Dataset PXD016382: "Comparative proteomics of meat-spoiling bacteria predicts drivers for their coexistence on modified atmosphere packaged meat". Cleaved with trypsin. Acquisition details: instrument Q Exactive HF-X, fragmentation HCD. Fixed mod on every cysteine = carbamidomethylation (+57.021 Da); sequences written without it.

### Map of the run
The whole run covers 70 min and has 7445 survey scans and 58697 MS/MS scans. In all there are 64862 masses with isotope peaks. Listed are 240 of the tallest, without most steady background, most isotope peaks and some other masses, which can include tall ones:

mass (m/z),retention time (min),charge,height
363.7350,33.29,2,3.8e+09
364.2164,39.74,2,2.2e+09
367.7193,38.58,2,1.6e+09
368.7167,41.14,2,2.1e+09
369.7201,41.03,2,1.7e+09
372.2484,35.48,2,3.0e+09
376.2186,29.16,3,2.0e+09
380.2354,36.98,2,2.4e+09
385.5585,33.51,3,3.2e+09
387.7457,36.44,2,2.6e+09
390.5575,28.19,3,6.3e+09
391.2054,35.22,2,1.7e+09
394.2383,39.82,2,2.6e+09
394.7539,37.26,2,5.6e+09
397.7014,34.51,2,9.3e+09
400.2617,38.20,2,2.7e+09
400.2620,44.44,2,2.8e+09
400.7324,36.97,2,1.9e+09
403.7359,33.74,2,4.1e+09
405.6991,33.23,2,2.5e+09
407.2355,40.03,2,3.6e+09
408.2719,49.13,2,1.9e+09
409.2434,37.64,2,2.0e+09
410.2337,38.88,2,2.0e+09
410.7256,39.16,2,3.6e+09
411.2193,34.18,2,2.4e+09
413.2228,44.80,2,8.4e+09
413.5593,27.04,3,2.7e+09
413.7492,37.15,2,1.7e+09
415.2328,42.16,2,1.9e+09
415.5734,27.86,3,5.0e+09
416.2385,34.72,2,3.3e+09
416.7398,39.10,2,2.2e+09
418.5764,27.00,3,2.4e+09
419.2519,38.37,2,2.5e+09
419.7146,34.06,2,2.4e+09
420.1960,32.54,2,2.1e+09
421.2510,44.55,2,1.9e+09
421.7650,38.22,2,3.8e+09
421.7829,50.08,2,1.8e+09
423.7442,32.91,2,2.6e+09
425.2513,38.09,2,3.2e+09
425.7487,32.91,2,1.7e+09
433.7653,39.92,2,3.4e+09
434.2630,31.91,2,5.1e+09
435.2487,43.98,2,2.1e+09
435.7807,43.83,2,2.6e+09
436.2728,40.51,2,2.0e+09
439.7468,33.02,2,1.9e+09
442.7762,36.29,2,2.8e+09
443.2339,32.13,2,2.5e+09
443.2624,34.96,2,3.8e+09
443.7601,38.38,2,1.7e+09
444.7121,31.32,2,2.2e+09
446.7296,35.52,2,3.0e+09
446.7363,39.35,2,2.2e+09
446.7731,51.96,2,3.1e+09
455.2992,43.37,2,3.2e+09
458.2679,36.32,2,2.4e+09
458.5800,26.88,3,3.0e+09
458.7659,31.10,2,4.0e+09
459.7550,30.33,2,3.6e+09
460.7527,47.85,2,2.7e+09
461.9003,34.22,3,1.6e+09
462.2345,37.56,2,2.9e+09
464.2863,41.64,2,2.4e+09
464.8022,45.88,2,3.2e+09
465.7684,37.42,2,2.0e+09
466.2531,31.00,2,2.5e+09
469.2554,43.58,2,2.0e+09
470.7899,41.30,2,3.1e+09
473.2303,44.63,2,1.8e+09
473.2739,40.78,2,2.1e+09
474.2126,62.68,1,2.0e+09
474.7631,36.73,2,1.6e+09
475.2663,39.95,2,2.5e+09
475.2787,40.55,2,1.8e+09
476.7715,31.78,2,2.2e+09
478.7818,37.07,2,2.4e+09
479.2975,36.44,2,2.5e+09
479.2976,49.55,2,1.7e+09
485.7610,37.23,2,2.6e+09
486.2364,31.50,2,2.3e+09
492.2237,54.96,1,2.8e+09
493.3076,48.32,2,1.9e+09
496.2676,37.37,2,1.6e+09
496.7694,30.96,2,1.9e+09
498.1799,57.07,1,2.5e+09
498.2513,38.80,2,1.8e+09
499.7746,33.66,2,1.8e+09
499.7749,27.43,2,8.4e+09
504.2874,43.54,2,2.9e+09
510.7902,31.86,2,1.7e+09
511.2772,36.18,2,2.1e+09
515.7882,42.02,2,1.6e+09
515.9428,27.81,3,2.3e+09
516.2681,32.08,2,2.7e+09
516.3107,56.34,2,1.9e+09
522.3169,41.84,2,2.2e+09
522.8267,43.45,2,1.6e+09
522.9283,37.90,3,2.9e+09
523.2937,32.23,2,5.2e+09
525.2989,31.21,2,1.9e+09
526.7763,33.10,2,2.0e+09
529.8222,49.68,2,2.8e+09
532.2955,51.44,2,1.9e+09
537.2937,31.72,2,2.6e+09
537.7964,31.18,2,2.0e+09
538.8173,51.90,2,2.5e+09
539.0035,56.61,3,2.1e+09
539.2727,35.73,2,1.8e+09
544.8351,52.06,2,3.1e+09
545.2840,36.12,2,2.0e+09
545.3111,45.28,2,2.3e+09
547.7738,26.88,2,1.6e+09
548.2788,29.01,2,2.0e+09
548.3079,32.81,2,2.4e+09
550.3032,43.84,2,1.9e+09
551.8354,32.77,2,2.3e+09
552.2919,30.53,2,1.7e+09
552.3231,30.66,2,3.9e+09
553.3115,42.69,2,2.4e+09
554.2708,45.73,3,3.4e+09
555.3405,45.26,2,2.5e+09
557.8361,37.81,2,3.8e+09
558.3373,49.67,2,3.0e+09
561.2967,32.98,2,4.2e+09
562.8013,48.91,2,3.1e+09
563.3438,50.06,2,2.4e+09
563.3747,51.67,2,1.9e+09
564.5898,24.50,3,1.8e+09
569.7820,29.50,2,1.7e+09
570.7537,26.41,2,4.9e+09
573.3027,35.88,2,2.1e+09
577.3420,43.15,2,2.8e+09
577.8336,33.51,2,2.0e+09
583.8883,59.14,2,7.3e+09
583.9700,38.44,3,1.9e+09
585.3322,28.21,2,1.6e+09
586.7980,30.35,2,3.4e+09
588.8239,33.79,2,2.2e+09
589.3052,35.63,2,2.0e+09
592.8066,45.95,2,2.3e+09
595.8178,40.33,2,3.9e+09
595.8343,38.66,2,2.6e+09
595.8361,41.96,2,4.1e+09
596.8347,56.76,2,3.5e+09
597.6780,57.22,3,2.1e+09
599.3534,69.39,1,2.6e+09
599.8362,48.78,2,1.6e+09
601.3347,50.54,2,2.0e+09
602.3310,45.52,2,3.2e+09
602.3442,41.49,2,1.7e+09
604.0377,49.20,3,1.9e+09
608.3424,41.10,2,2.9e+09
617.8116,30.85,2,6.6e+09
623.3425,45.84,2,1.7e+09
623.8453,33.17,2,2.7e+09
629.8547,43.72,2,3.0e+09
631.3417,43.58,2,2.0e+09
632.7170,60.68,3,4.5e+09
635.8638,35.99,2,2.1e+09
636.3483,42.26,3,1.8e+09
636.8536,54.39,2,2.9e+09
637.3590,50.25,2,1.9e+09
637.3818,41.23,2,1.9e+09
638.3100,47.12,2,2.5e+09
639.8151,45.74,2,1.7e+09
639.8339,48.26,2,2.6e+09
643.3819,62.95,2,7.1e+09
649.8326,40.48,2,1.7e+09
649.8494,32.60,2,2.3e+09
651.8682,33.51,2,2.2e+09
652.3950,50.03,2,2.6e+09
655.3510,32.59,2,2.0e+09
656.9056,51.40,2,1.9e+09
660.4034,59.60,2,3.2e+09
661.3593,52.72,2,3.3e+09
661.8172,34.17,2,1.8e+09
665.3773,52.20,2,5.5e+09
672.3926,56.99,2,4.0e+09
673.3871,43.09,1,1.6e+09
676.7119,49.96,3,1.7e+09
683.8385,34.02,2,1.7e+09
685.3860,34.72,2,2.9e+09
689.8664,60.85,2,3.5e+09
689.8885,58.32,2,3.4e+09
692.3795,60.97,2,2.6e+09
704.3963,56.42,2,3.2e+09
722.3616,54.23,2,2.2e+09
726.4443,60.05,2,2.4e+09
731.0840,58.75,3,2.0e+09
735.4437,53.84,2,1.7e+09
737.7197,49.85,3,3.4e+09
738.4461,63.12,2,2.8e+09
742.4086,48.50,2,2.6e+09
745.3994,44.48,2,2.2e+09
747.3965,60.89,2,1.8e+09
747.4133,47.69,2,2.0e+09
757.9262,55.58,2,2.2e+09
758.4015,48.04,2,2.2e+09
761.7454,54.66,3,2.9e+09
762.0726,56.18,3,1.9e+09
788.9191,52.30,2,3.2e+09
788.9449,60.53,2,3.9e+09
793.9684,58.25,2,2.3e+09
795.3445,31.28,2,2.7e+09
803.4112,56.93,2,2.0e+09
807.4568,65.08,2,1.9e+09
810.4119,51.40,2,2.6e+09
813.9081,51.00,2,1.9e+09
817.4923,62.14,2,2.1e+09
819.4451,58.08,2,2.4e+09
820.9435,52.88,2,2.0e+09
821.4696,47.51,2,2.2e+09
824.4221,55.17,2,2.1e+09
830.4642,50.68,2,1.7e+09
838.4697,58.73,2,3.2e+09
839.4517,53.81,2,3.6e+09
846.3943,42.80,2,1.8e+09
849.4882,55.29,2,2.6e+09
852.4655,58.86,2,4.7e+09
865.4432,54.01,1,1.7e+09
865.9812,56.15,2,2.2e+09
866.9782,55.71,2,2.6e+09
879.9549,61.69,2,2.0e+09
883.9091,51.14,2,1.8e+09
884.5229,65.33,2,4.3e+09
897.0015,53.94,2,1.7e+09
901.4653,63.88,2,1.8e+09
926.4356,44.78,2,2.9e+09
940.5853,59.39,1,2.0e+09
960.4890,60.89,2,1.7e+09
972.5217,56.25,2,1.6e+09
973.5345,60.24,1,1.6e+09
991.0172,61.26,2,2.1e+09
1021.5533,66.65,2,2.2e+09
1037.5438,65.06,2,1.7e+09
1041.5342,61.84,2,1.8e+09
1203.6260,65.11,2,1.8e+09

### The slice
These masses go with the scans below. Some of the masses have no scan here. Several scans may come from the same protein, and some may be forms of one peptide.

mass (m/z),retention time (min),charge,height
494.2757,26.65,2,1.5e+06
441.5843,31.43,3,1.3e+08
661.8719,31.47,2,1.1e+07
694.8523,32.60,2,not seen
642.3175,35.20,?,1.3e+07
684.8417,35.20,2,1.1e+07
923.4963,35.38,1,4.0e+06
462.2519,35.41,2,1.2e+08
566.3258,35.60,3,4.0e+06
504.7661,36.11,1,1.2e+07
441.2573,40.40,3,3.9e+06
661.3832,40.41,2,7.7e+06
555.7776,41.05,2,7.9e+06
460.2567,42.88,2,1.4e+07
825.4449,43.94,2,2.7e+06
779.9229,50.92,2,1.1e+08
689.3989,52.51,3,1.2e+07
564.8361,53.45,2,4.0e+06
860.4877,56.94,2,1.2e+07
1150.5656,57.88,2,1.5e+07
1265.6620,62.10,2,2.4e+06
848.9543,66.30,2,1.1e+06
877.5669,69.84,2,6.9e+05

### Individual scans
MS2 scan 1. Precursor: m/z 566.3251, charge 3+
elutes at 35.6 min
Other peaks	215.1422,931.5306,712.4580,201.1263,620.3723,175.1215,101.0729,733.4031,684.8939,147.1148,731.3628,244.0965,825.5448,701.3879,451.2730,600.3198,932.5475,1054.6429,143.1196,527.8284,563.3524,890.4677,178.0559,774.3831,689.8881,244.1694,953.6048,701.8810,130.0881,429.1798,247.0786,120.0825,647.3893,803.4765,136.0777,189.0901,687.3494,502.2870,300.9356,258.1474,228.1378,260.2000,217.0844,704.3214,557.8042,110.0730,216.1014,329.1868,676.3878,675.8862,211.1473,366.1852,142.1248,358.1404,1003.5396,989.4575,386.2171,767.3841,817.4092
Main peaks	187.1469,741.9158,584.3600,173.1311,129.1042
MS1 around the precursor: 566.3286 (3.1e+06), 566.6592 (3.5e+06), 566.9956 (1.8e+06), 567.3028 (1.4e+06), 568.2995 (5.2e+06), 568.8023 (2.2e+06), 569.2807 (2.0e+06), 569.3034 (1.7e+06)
Leading candidate: TLNENATQIKPIQAR
Confidence in the match: very strong
Protein: Chitinase (CNY62_04650, A0A1D2LA21)
Labelled peaks: 175.1215 [y1] | 584.3600 [y5] | 712.4580 [y6] | 825.5448 [y7] | 953.6048 [y8] | 1054.6429 [y9] | 527.8284 [y9^2+] | 563.3524 [y10^2+] | 620.3723 [y11^2+] | 684.8939 [y12^2+] | 741.9158 [y13^2+] | 215.1422 [b2] | 329.1868 [b3] | 675.8862 [y12-H2O^2+] | 733.4031 [y13-NH3^2+] | 187.1469 [a2] | 211.1473 [int. PI] | 216.1014 [int. NE-CO] | 228.1378 [int. LN] | 244.0965 [int. NE] | 358.1404 [int. NEN] | 429.1798 [int. NENA] | 101.0729 [imm(Q)] | 676.3878 [y12-H2O^2+ 13C]

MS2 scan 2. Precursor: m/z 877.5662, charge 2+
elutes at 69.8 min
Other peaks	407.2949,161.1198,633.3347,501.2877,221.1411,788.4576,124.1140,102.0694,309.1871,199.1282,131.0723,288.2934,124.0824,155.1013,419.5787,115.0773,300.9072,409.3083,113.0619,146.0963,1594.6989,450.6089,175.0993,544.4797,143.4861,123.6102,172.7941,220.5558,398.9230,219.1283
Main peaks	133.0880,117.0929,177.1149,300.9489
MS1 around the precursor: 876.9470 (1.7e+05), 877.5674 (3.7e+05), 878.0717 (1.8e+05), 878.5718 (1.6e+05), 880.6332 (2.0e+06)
Leading candidate: unidentified

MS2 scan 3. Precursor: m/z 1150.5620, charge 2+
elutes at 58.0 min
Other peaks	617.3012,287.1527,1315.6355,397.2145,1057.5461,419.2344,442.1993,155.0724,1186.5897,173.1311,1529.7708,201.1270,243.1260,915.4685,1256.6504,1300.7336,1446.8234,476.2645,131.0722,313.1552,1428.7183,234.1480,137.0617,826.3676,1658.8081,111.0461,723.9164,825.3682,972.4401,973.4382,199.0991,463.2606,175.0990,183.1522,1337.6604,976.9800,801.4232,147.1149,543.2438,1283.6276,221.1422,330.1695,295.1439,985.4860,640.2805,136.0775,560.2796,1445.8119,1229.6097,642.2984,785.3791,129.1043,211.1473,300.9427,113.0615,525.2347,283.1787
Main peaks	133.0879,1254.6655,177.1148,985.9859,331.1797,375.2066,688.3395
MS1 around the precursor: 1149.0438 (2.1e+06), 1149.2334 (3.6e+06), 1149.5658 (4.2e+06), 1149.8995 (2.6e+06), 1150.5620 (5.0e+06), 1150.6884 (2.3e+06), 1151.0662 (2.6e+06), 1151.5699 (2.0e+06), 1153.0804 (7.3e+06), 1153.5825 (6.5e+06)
Leading candidate: SLEPSQETLEEAANIAGYYSK
Confidence in the match: very strong
Protein: Rqc2 homolog RqcH (fbnA, A0A1D2KVW8)
Labelled peaks: 147.1149 [y1] | 234.1480 [y2] | 397.2145 [y3] | 560.2796 [y4] | 617.3012 [y5] | 688.3395 [y6] | 801.4232 [y7] | 915.4685 [y8] | 1057.5461 [y10] | 1186.5897 [y11] | 1315.6355 [y12] | 1428.7183 [y13] | 1529.7708 [y14] | 1658.8081 [y15] | 985.9859 [y18^2+] | 201.1270 [b2] | 330.1695 [b3] | 129.1043 [y1-H2O] | 976.9800 [y18-H2O^2+] | 173.1311 [a2] | 295.1439 [int. PSQ-H2O] | 313.1552 [int. PSQ] | 442.1993 [int. EPSQ] | 136.0775 [imm(Y)]

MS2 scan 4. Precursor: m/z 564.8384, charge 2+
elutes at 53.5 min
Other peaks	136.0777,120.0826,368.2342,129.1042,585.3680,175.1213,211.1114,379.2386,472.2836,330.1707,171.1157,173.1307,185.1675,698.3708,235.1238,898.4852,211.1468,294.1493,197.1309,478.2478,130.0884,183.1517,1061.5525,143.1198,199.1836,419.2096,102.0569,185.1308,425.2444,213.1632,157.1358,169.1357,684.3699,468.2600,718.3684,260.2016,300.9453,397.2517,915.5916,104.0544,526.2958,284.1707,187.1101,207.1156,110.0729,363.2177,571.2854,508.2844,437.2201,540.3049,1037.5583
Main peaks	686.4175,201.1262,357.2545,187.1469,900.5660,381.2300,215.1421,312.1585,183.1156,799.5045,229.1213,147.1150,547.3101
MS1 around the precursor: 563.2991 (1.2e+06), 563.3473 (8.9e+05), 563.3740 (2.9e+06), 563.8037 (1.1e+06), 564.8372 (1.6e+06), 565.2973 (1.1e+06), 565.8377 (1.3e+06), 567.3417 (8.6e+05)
Leading candidate: EVTITLDPLK
Confidence in the match: very strong
Protein: Rqc2 homolog RqcH (fbnA, A0A1D2KVW8)
Labelled peaks: 147.1150 [y1] | 260.2016 [y2] | 357.2545 [y3] | 472.2836 [y4] | 585.3680 [y5] | 686.4175 [y6] | 799.5045 [y7] | 229.1213 [b2] | 330.1707 [b3] | 129.1042 [y1-H2O] | 130.0884 [y1-NH3] | 211.1114 [b2-H2O] | 312.1585 [b3-H2O] | 425.2444 [b4-H2O] | 526.2958 [b5-H2O] | 102.0569 [a1] | 201.1262 [a2] | 183.1517 [int. PL-CO] | 187.1469 [int. TI-CO] | 197.1309 [int. TI-H2O] | 211.1468 [int. PL] | 215.1421 [int. TI]

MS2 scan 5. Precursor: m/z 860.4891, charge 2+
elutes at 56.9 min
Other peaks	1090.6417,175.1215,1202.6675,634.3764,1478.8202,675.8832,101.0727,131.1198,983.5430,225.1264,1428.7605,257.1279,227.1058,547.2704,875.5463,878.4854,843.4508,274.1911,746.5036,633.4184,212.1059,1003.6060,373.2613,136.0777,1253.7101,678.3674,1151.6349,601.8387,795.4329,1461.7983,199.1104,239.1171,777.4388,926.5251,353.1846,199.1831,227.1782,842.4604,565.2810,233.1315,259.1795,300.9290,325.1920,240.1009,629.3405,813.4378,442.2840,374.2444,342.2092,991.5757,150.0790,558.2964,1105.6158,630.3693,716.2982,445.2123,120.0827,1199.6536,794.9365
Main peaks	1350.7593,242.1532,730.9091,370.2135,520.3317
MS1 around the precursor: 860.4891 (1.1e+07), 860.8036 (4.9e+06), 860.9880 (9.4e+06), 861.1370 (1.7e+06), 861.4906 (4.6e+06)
Leading candidate: IQQPYSQELIFVVR
Confidence in the match: very strong
Protein: Rqc2 homolog RqcH (fbnA, A0A1D2KVW8)
Labelled peaks: 175.1215 [y1] | 274.1911 [y2] | 373.2613 [y3] | 520.3317 [y4] | 633.4184 [y5] | 746.5036 [y6] | 875.5463 [y7] | 1003.6060 [y8] | 1090.6417 [y9] | 1253.7101 [y10] | 1350.7593 [y11] | 675.8832 [y11^2+] | 1478.8202 [y12] | 242.1532 [b2] | 370.2135 [b3] | 1461.7983 [y12-NH3] | 730.9091 [y12-H2O^2+] | 794.9365 [y13-H2O^2+] | 795.4329 [y13-NH3^2+] | 225.1264 [b2-NH3] | 353.1846 [b3-NH3] | 1428.7605 [b12-H2O] | 199.1831 [int. LI-CO] | 227.1782 [int. LI] | 257.1279 [int. QQ] | 101.0727 [imm(Q)] | 120.0827 [imm(F)] | 136.0777 [imm(Y)]

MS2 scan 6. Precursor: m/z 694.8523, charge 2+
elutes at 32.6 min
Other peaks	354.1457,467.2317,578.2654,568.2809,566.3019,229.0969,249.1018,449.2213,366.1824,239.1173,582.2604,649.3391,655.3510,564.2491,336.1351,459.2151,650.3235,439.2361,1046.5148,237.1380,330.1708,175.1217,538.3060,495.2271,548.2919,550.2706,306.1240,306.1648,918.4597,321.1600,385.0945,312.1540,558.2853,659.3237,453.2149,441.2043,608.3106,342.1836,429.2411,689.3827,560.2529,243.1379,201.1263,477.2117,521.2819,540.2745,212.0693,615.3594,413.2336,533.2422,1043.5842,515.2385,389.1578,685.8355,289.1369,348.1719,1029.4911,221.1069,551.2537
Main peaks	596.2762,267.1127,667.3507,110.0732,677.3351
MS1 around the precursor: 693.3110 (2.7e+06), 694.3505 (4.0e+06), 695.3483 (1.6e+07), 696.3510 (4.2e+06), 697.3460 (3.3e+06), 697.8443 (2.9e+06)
Leading candidate: NNIQNDYLTHR with an M+1 precursor
Confidence in the match: moderate
Protein: Rqc2 homolog RqcH (fbnA, A0A1D2KVW8), if the peptide is right
Labelled peaks: 175.1217 [y1] | 413.2336 [y3] | 689.3827 [y5] | 918.4597 [y7] | 1046.5148 [y8] | 229.0969 [b2] | 342.1836 [b3] | 1029.4911 [y8-NH3] | 212.0693 [b2-NH3] | 453.2149 [b4-NH3] | 685.8355 [p-NH3^2+] | 110.0732 [imm(H)]

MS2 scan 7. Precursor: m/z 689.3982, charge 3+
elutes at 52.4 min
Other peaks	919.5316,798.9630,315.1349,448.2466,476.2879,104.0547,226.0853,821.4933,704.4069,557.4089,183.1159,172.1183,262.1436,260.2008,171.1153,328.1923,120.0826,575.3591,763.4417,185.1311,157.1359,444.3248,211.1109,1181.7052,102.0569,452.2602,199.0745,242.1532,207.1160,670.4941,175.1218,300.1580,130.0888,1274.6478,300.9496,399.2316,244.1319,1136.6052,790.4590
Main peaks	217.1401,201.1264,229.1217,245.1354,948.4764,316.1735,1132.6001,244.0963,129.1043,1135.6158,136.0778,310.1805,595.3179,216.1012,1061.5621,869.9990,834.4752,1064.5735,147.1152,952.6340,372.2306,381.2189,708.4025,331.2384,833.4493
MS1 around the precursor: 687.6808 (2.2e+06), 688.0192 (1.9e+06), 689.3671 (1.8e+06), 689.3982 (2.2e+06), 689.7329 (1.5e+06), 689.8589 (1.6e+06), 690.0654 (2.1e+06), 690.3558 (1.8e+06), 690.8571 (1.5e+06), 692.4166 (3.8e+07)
Leading candidate: EVVAAATDKNDPNAILIALK
Confidence in the match: very strong
Protein: Rqc2 homolog RqcH (fbnA, A0A1D2KVW8)
Labelled peaks: 147.1152 [y1] | 260.2008 [y2] | 331.2384 [y3] | 444.3248 [y4] | 557.4089 [y5] | 670.4941 [y6] | 952.6340 [y9] | 1181.7052 [y11] | 763.4417 [y14^2+] | 798.9630 [y15^2+] | 834.4752 [y16^2+] | 869.9990 [y17^2+] | 919.5316 [y18^2+] | 229.1217 [b2] | 328.1923 [b3] | 399.2316 [b4] | 129.1043 [y1-H2O] | 130.0888 [y1-NH3] | 704.4069 [y13-NH3^2+] | 790.4590 [y15-NH3^2+] | 211.1109 [b2-H2O] | 310.1805 [b3-H2O] | 381.2189 [b4-H2O] | 452.2602 [b5-H2O] | 102.0569 [a1] | 201.1264 [a2] | 242.1532 [int. VAA] | 244.1319 [int. AAT]
Probably mixed in: MLALDEEVSTLR (2+, m/z 688.87): 175.1218 [y1] | 245.1354 [b2] | 316.1735 [b3] | 476.2879 [y4] | 575.3591 [y5] | 833.4493 [y7] | 948.4764 [y8] | 1061.5621 [y9] | 1132.6001 [y10]

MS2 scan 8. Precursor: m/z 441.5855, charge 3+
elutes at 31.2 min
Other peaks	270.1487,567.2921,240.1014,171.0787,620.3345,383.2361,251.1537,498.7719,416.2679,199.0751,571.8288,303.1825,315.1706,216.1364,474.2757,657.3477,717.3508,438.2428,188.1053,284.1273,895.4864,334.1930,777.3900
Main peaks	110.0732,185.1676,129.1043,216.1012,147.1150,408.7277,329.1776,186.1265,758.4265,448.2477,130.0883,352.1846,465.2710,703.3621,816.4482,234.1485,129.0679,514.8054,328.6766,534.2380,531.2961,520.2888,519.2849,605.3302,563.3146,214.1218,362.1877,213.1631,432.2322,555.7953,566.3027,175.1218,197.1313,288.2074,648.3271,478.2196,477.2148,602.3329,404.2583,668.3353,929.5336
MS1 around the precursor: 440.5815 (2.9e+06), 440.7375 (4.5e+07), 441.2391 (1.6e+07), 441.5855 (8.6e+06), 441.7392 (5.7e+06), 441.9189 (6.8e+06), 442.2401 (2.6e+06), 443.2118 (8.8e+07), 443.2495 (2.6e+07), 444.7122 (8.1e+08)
Leading candidate: IVNTHGVQGELR
Confidence in the match: very strong
Protein: Ribosome maturation factor RimM (rimM, A0A1D2JXD1)
Labelled peaks: 175.1218 [y1] | 288.2074 [y2] | 474.2757 [y4] | 602.3329 [y5] | 758.4265 [y7] | 895.4864 [y8] | 448.2477 [y8^2+] | 498.7719 [y9^2+] | 555.7953 [y10^2+] | 605.3302 [y11^2+] | 213.1631 [b2] | 566.3027 [b11-NH3^2+] | 185.1676 [a2] | 315.1706 [int. VNT] | 110.0732 [imm(H)]

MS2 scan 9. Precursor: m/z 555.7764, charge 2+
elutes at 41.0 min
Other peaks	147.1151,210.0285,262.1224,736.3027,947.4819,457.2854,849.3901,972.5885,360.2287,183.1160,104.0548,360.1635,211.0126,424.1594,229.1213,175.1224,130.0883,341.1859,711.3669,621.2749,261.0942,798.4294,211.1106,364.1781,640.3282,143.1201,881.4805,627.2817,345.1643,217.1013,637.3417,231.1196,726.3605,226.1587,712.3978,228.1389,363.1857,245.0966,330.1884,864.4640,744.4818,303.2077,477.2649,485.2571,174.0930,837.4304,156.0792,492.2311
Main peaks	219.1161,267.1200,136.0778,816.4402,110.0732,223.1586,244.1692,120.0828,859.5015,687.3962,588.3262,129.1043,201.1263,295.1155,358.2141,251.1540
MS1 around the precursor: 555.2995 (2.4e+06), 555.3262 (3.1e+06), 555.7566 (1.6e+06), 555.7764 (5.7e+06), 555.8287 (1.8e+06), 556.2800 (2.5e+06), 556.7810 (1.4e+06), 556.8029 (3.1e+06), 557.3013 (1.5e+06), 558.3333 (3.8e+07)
Leading candidate: YMEVMVNPK
Confidence in the match: very strong
Protein: Phosphoribosylformylglycinamidine synthase subunit PurS (purS, A0A1D2K8G7)
Labelled peaks: 147.1151 [y1] | 244.1692 [y2] | 358.2141 [y3] | 457.2854 [y4] | 588.3262 [y5] | 687.3962 [y6] | 816.4402 [y7] | 947.4819 [y8] | 295.1155 [b2] | 424.1594 [b3] | 129.1043 [y1-H2O] | 130.0883 [y1-NH3] | 226.1587 [y2-H2O] | 341.1859 [y3-NH3] | 798.4294 [y7-H2O] | 267.1200 [a2] | 201.1263 [int. EV-CO] | 211.1106 [int. EV-H2O] | 229.1213 [int. EV] | 231.1196 [int. VM] | 261.0942 [int. ME] | 330.1884 [int. VMV] | 345.1643 [int. MVN] | 360.1635 [int. MEV] | 104.0548 [imm(M)] | 136.0778 [imm(Y)]
Probably mixed in: HIDASLIGGVK (2+, m/z 555.33): 251.1540 [b2] | 303.2077 [y3] | 360.2287 [y4] | 637.3417 [b6] | 859.5015 [y9] | 972.5885 [y10]

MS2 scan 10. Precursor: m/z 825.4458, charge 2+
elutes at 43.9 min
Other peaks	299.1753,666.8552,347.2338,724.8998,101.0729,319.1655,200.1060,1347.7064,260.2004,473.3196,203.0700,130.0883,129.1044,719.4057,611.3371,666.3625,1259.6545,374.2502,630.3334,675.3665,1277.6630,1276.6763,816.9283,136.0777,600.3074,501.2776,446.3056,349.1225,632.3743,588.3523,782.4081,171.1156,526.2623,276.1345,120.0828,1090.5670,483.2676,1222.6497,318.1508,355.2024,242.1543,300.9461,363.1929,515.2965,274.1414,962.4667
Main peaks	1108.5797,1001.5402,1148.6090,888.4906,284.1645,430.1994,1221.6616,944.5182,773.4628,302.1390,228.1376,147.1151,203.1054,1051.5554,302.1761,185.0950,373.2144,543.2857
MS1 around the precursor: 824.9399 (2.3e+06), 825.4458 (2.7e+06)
Leading candidate: TTVAQFGPQSGEVSIK with an M+1 precursor
Confidence in the match: very strong
Protein: Cof-type HAD-IIB family hydrolase (BTBSAS_170012, A0A1D2KM66)
Labelled peaks: 147.1151 [y1] | 260.2004 [y2] | 347.2338 [y3] | 446.3056 [y4] | 632.3743 [y6] | 719.4057 [y7] | 944.5182 [y9] | 1001.5402 [y10] | 1148.6090 [y11] | 1276.6763 [y12] | 1347.7064 [y13] | 203.1054 [b2] | 302.1761 [b3] | 373.2144 [b4] | 501.2776 [b5] | 129.1044 [y1-H2O] | 130.0883 [y1-NH3] | 1259.6545 [y12-NH3] | 185.0950 [b2-H2O] | 284.1645 [b3-H2O] | 355.2024 [b4-H2O] | 483.2676 [b5-H2O] | 630.3334 [b6-H2O] | 299.1753 [int. VAQ] | 101.0729 [imm(Q)] | 120.0828 [imm(F)]

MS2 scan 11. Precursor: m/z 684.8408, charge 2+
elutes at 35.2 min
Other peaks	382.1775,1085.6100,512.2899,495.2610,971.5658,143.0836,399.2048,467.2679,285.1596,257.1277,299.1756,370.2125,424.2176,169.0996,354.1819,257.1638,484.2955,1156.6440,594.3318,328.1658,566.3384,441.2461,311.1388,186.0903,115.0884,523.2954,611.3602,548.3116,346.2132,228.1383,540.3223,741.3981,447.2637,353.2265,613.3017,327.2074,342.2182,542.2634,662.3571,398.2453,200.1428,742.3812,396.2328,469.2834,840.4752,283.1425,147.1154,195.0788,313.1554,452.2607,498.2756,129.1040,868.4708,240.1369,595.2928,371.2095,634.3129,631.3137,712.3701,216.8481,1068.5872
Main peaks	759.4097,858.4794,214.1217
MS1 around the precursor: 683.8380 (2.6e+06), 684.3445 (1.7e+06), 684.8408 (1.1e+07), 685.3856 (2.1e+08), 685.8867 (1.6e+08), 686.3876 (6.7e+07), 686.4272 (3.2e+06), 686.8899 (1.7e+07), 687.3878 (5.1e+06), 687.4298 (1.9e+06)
Leading candidate: TPSQNAQAYFNK
Confidence in the match: strong
Protein: Rqc2 homolog RqcH (fbnA, A0A1D2KVW8)
Labelled peaks: 147.1154 [y1] | 542.2634 [y9^2+] | 634.3129 [y11^2+]

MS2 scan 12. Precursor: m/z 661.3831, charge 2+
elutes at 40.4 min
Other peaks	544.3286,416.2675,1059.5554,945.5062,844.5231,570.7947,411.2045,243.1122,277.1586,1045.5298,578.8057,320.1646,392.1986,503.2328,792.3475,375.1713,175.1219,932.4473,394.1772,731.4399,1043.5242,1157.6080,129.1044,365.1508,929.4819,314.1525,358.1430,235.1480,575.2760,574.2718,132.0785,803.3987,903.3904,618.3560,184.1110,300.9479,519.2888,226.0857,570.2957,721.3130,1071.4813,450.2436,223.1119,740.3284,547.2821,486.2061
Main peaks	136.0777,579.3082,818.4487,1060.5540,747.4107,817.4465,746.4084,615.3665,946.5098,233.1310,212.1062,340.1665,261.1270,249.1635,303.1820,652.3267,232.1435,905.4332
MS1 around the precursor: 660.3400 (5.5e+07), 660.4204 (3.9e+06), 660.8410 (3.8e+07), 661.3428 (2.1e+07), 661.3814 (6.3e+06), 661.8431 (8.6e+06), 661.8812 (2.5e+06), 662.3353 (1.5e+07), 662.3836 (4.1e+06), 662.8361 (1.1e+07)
Leading candidate: YSNILLVDKEK
Confidence in the match: weak
Protein: Rqc2 homolog RqcH (fbnA, A0A1D2KVW8), if the peptide is right
Labelled peaks: 618.3560 [y5] | 731.4399 [y6] | 844.5231 [y7] | 365.1508 [b3] | 1157.6080 [b10-H2O] | 579.3082 [b10-H2O^2+] | 223.1119 [a2] | 136.0777 [imm(Y)]

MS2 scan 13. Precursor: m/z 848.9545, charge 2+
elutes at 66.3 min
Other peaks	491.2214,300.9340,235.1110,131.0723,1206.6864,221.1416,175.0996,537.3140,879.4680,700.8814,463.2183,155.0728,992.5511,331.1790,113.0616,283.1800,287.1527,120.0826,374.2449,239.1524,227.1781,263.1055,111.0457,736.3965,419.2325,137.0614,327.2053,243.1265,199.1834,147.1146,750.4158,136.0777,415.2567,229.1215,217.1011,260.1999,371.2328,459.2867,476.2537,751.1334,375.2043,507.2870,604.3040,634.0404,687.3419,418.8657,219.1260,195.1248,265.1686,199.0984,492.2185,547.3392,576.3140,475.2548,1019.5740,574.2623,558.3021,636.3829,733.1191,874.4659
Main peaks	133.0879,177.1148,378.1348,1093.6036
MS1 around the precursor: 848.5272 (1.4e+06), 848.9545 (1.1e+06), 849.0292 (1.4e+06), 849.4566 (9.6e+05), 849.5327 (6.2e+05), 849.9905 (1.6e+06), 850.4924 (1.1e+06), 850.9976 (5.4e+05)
Leading candidate: N(+0.98)FDLITLENVYNLK
Confidence in the match: very strong
Protein: Ribosome maturation factor RimM (rimM, A0A1D2JXD1)
Labelled peaks: 147.1146 [y1] | 260.1999 [y2] | 374.2449 [y3] | 537.3140 [y4] | 636.3829 [y5] | 750.4158 [y6] | 879.4680 [y7] | 992.5511 [y8] | 1093.6036 [y9] | 1206.6864 [y10] | 263.1055 [b2] | 378.1348 [b3] | 491.2214 [b4] | 604.3040 [b5] | 687.3419 [b6-H2O] | 235.1110 [a2] | 576.3140 [a5] | 120.0826 [imm(F)] | 136.0777 [imm(Y)]

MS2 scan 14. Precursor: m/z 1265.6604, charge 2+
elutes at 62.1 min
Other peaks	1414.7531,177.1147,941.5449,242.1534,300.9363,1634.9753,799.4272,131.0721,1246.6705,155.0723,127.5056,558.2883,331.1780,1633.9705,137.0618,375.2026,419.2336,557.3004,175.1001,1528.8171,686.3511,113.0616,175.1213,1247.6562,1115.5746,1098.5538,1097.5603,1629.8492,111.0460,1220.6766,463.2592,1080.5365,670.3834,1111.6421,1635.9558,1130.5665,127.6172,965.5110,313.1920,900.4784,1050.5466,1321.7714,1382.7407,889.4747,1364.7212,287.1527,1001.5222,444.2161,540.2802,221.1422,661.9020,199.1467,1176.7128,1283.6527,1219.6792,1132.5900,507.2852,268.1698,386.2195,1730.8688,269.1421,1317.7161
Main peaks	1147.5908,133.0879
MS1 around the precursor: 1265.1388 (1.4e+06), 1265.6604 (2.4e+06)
Leading candidate: IQISDLETTNPAVPPNFCMILR with an M+1 precursor
Confidence in the match: strong
Protein: Rqc2 homolog RqcH (fbnA, A0A1D2KVW8)
Labelled peaks: 175.1213 [y1] | 1050.5466 [y8] | 1147.5908 [y9] | 1246.6705 [y10] | 1414.7531 [y12] | 1629.8492 [y14] | 242.1534 [b2] | 557.3004 [b5] | 670.3834 [b6] | 799.4272 [b7] | 900.4784 [b8] | 1001.5222 [b9] | 1115.5746 [b10] | 1283.6527 [b12] | 1382.7407 [b13] | 1130.5665 [y9-NH3] | 540.2802 [b5-NH3] | 1097.5603 [b10-H2O] | 1098.5538 [b10-NH3] | 1364.7212 [b13-H2O] | 268.1698 [int. PAV] | 444.2161 [int. QISD]

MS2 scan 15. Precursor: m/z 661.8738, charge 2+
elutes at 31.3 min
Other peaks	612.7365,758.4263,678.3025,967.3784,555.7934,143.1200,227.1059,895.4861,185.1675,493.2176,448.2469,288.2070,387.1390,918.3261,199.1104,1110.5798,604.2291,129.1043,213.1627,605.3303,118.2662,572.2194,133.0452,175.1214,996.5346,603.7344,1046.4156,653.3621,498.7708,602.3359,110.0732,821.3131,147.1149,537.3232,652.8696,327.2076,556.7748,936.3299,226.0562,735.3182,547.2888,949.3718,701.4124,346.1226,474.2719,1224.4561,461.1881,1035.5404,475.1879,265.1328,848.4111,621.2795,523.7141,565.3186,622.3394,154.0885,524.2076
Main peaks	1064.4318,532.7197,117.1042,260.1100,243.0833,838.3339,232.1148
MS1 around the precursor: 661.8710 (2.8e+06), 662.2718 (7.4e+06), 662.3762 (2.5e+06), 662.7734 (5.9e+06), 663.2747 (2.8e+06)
Same neutral mass as scan 8, at another charge and at about the same time. Recurring here: scan 8's y4, y5, y7, y8, y8^2+, y9^2+, y10^2+ and y11^2+.
Leading candidate: IVNTHGVQGELR
Confidence in the match: very strong
Protein: Ribosome maturation factor RimM (rimM, A0A1D2JXD1)
Labelled peaks: 175.1214 [y1] | 288.2070 [y2] | 474.2719 [y4] | 602.3359 [y5] | 758.4263 [y7] | 895.4861 [y8] | 448.2469 [y8^2+] | 996.5346 [y9] | 498.7708 [y9^2+] | 1110.5798 [y10] | 555.7934 [y10^2+] | 605.3303 [y11^2+] | 213.1627 [b2] | 327.2076 [b3] | 565.3186 [b5] | 622.3394 [b6] | 1035.5404 [b10] | 185.1675 [a2] | 537.3232 [a5] | 652.8696 [p-H2O^2+] | 653.3621 [p-NH3^2+] | 110.0732 [imm(H)]

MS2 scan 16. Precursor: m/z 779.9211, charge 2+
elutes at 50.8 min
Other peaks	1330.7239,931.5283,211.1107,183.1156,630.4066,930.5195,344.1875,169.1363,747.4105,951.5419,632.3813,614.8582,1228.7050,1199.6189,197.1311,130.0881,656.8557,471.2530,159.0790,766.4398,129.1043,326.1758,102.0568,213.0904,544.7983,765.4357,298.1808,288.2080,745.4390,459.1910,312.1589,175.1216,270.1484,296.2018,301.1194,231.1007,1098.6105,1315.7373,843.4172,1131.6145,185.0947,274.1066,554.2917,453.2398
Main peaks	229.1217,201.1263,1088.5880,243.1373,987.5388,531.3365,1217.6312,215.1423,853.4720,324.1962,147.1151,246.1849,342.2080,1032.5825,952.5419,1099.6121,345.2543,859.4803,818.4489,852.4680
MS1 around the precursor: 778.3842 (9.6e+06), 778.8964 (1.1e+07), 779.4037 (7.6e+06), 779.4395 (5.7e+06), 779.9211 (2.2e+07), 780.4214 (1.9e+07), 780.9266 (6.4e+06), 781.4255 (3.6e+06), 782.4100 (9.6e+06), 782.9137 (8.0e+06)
Leading candidate: EVLETGANDVWVVK
Confidence in the match: very strong
Protein: Ribosome maturation factor RimM (rimM, A0A1D2JXD1)
Labelled peaks: 147.1151 [y1] | 246.1849 [y2] | 345.2543 [y3] | 531.3365 [y4] | 630.4066 [y5] | 745.4390 [y6] | 859.4803 [y7] | 930.5195 [y8] | 987.5388 [y9] | 1088.5880 [y10] | 544.7983 [y10^2+] | 1217.6312 [y11] | 1330.7239 [y12] | 229.1217 [b2] | 342.2080 [b3] | 471.2530 [b4] | 129.1043 [y1-H2O] | 130.0881 [y1-NH3] | 1199.6189 [y11-H2O] | 656.8557 [y12-H2O^2+] | 211.1107 [b2-H2O] | 324.1962 [b3-H2O] | 453.2398 [b4-H2O] | 554.2917 [b5-H2O] | 102.0568 [a1] | 201.1263 [a2] | 213.0904 [int. ET-H2O] | 215.1423 [int. LE-CO] | 231.1007 [int. ET] | 243.1373 [int. LE] | 301.1194 [int. AND] | 326.1758 [int. LET-H2O] | 344.1875 [int. LET]
Probably mixed in: SADGQFVSGGSILYR (2+, m/z 778.90): 159.0790 [b2] | 175.1216 [y1] | 274.1066 [b3] | 459.1910 [b5] | 765.4357 [y7] | 852.4680 [y8] | 951.5419 [y9] | 1098.6105 [y10]

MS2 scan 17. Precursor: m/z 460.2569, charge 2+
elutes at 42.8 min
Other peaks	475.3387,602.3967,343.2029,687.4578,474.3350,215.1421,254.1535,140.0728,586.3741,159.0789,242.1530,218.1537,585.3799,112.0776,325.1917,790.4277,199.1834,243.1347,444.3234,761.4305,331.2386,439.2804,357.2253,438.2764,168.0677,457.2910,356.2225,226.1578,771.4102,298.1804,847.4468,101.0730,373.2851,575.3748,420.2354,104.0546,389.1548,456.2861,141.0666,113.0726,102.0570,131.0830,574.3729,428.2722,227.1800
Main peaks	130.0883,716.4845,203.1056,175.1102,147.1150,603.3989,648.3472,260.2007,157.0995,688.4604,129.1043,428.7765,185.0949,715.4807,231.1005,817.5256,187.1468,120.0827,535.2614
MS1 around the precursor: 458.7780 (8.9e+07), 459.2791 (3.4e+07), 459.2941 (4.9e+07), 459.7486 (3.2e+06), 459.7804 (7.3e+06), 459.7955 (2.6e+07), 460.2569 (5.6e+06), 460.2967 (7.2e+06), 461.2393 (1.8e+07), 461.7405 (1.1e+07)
Leading candidate: GTIIDCIK
Confidence in the match: very strong
Protein: Rqc2 homolog RqcH (fbnA, A0A1D2KVW8)
Labelled peaks: 147.1150 [y1] | 260.2007 [y2] | 420.2354 [y3] | 535.2614 [y4] | 648.3472 [y5] | 761.4305 [y6] | 159.0789 [b2] | 129.1043 [y1-H2O] | 130.0883 [y1-NH3] | 141.0666 [b2-H2O] | 254.1535 [b3-H2O] | 131.0830 [a2] | 389.1548 [int. IDC]

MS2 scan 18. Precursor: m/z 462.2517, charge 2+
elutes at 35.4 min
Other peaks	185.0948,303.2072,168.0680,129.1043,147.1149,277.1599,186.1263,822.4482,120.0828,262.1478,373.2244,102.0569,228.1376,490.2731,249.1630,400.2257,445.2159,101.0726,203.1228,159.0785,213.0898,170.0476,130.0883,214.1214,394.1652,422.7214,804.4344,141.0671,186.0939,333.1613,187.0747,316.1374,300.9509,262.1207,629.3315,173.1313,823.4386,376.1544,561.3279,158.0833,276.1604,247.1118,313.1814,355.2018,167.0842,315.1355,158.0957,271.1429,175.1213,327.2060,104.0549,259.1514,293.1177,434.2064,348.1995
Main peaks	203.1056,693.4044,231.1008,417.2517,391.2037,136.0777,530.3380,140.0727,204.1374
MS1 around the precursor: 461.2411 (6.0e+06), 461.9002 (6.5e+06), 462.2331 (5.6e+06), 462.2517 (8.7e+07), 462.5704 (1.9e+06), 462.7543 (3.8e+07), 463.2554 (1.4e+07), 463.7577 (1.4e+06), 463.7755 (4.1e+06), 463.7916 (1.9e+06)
Leading candidate: TEYLNVGK
Confidence in the match: very strong
Protein: Ribosome maturation factor RimM (rimM, A0A1D2JXD1)
Labelled peaks: 147.1149 [y1] | 204.1374 [y2] | 303.2072 [y3] | 417.2517 [y4] | 530.3380 [y5] | 693.4044 [y6] | 822.4482 [y7] | 231.1008 [b2] | 394.1652 [b3] | 129.1043 [y1-H2O] | 130.0883 [y1-NH3] | 186.1263 [y2-H2O] | 400.2257 [y4-NH3] | 804.4344 [y7-H2O] | 213.0898 [b2-H2O] | 376.1544 [b3-H2O] | 203.1056 [a2] | 214.1214 [int. NV] | 228.1376 [int. LN] | 249.1630 [int. YL-CO] | 271.1429 [int. NVG] | 277.1599 [int. YL] | 293.1177 [int. EY] | 327.2060 [int. LNV] | 391.2037 [int. YLN] | 490.2731 [int. YLNV] | 102.0569 [imm(E)] | 136.0777 [imm(Y)]

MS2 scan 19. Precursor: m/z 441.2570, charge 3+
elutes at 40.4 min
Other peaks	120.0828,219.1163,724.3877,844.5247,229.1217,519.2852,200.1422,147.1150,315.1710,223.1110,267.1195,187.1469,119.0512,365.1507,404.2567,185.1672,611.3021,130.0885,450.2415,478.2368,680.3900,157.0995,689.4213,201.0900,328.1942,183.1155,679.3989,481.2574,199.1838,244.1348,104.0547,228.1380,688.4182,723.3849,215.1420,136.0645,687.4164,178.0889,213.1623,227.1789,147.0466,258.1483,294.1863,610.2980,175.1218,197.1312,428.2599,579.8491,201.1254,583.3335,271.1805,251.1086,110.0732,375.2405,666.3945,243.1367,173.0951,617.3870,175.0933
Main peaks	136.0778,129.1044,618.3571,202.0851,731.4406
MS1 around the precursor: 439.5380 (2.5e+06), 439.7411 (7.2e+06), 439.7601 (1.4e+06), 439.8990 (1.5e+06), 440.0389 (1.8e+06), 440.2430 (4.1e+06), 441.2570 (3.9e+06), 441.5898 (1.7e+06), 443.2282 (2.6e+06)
Leading candidate: YSNILLVDKEK
Confidence in the match: very strong
Protein: Rqc2 homolog RqcH (fbnA, A0A1D2KVW8)
Labelled peaks: 147.1150 [y1] | 404.2567 [y3] | 519.2852 [y4] | 618.3571 [y5] | 731.4406 [y6] | 844.5247 [y7] | 579.8491 [y10^2+] | 251.1086 [b2] | 365.1507 [b3] | 478.2368 [b4] | 129.1044 [y1-H2O] | 130.0885 [y1-NH3] | 258.1483 [y2-H2O] | 223.1110 [a2] | 450.2415 [a4] | 315.1710 [int. SNI] | 328.1942 [int. LVD] | 428.2599 [int. SNIL] | 136.0778 [imm(Y)]

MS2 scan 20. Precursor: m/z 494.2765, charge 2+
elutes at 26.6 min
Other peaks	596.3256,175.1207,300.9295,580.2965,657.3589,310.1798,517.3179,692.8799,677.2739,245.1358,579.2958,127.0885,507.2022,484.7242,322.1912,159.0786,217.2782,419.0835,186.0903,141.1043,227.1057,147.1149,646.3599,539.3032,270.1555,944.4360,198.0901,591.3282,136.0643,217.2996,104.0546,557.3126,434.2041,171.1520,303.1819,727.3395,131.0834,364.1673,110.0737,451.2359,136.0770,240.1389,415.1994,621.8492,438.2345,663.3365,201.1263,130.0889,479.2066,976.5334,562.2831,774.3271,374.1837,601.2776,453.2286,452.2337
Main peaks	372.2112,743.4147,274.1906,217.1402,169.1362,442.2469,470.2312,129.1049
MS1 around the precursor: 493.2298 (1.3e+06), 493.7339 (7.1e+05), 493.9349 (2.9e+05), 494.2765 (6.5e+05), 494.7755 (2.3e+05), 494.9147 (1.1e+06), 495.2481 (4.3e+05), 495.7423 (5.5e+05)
Leading candidate: LMPEKDVR
Confidence in the match: strong
Protein: Cof-type HAD-IIB family hydrolase (BTBSAS_170012, A0A1D2KM66)
Labelled peaks: 175.1207 [y1] | 274.1906 [y2] | 517.3179 [y4] | 646.3599 [y5] | 743.4147 [y6] | 372.2112 [y6^2+] | 245.1358 [b2] | 453.2286 [b4-H2O] | 217.1402 [a2] | 470.2312 [int. PEKD] | 104.0546 [imm(M)]

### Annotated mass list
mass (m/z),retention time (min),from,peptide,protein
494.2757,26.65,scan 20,LMPEKDVR,Cof-type HAD-IIB family hydrolase (A0A1D2KM66)
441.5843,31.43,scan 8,IVNTHGVQGELR,rimM
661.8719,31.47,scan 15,IVNTHGVQGELR,rimM
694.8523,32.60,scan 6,NNIQNDYLTHR with an M+1 precursor (uncertain),"fbnA, if the peptide is right"
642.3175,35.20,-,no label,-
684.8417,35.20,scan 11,TPSQNAQAYFNK,fbnA
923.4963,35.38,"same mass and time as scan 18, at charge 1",TEYLNVGK,rimM
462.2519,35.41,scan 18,TEYLNVGK,rimM
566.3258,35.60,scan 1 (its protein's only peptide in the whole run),TLNENATQIKPIQAR,Chitinase (A0A1D2LA21) (rests on one peptide)
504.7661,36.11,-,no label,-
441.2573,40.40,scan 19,YSNILLVDKEK,fbnA
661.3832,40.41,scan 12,YSNILLVDKEK (uncertain),"fbnA, if the peptide is right"
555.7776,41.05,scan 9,YMEVMVNPK,purS
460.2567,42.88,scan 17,GTIIDCIK,fbnA
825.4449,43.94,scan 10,TTVAQFGPQSGEVSIK with an M+1 precursor,Cof-type HAD-IIB family hydrolase (A0A1D2KM66)
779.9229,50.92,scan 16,EVLETGANDVWVVK,rimM
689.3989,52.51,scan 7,EVVAAATDKNDPNAILIALK,fbnA
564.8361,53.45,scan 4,EVTITLDPLK,fbnA
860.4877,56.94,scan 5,IQQPYSQELIFVVR,fbnA
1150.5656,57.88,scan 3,SLEPSQETLEEAANIAGYYSK,fbnA
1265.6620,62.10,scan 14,IQISDLETTNPAVPPNFCMILR with an M+1 precursor,fbnA
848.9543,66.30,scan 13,N(+0.98)FDLITLENVYNLK,rimM
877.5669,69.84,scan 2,no label,-

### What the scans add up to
- Scans 3, 4, 5, 7, 11, 14, 17 and 19: 8 peptides of Rqc2 homolog RqcH (fbnA, A0A1D2KVW8). These scans cover residues 27-40, 59-80, 126-144, 210-229, 355-376 and 496-516 of its 567 residues. Scans 6 and 12 may belong here too.
- Scans 8, 13, 15, 16 and 18: 4 peptides of Ribosome maturation factor RimM (rimM, A0A1D2JXD1). These scans cover residues 2-21, 62-75 and 123-136 of its 172 residues.
- Scans 10 and 20: 2 peptides of Cof-type HAD-IIB family hydrolase (BTBSAS_170012, A0A1D2KM66). These scans cover residues 81-88 and 189-204 of its 281 residues.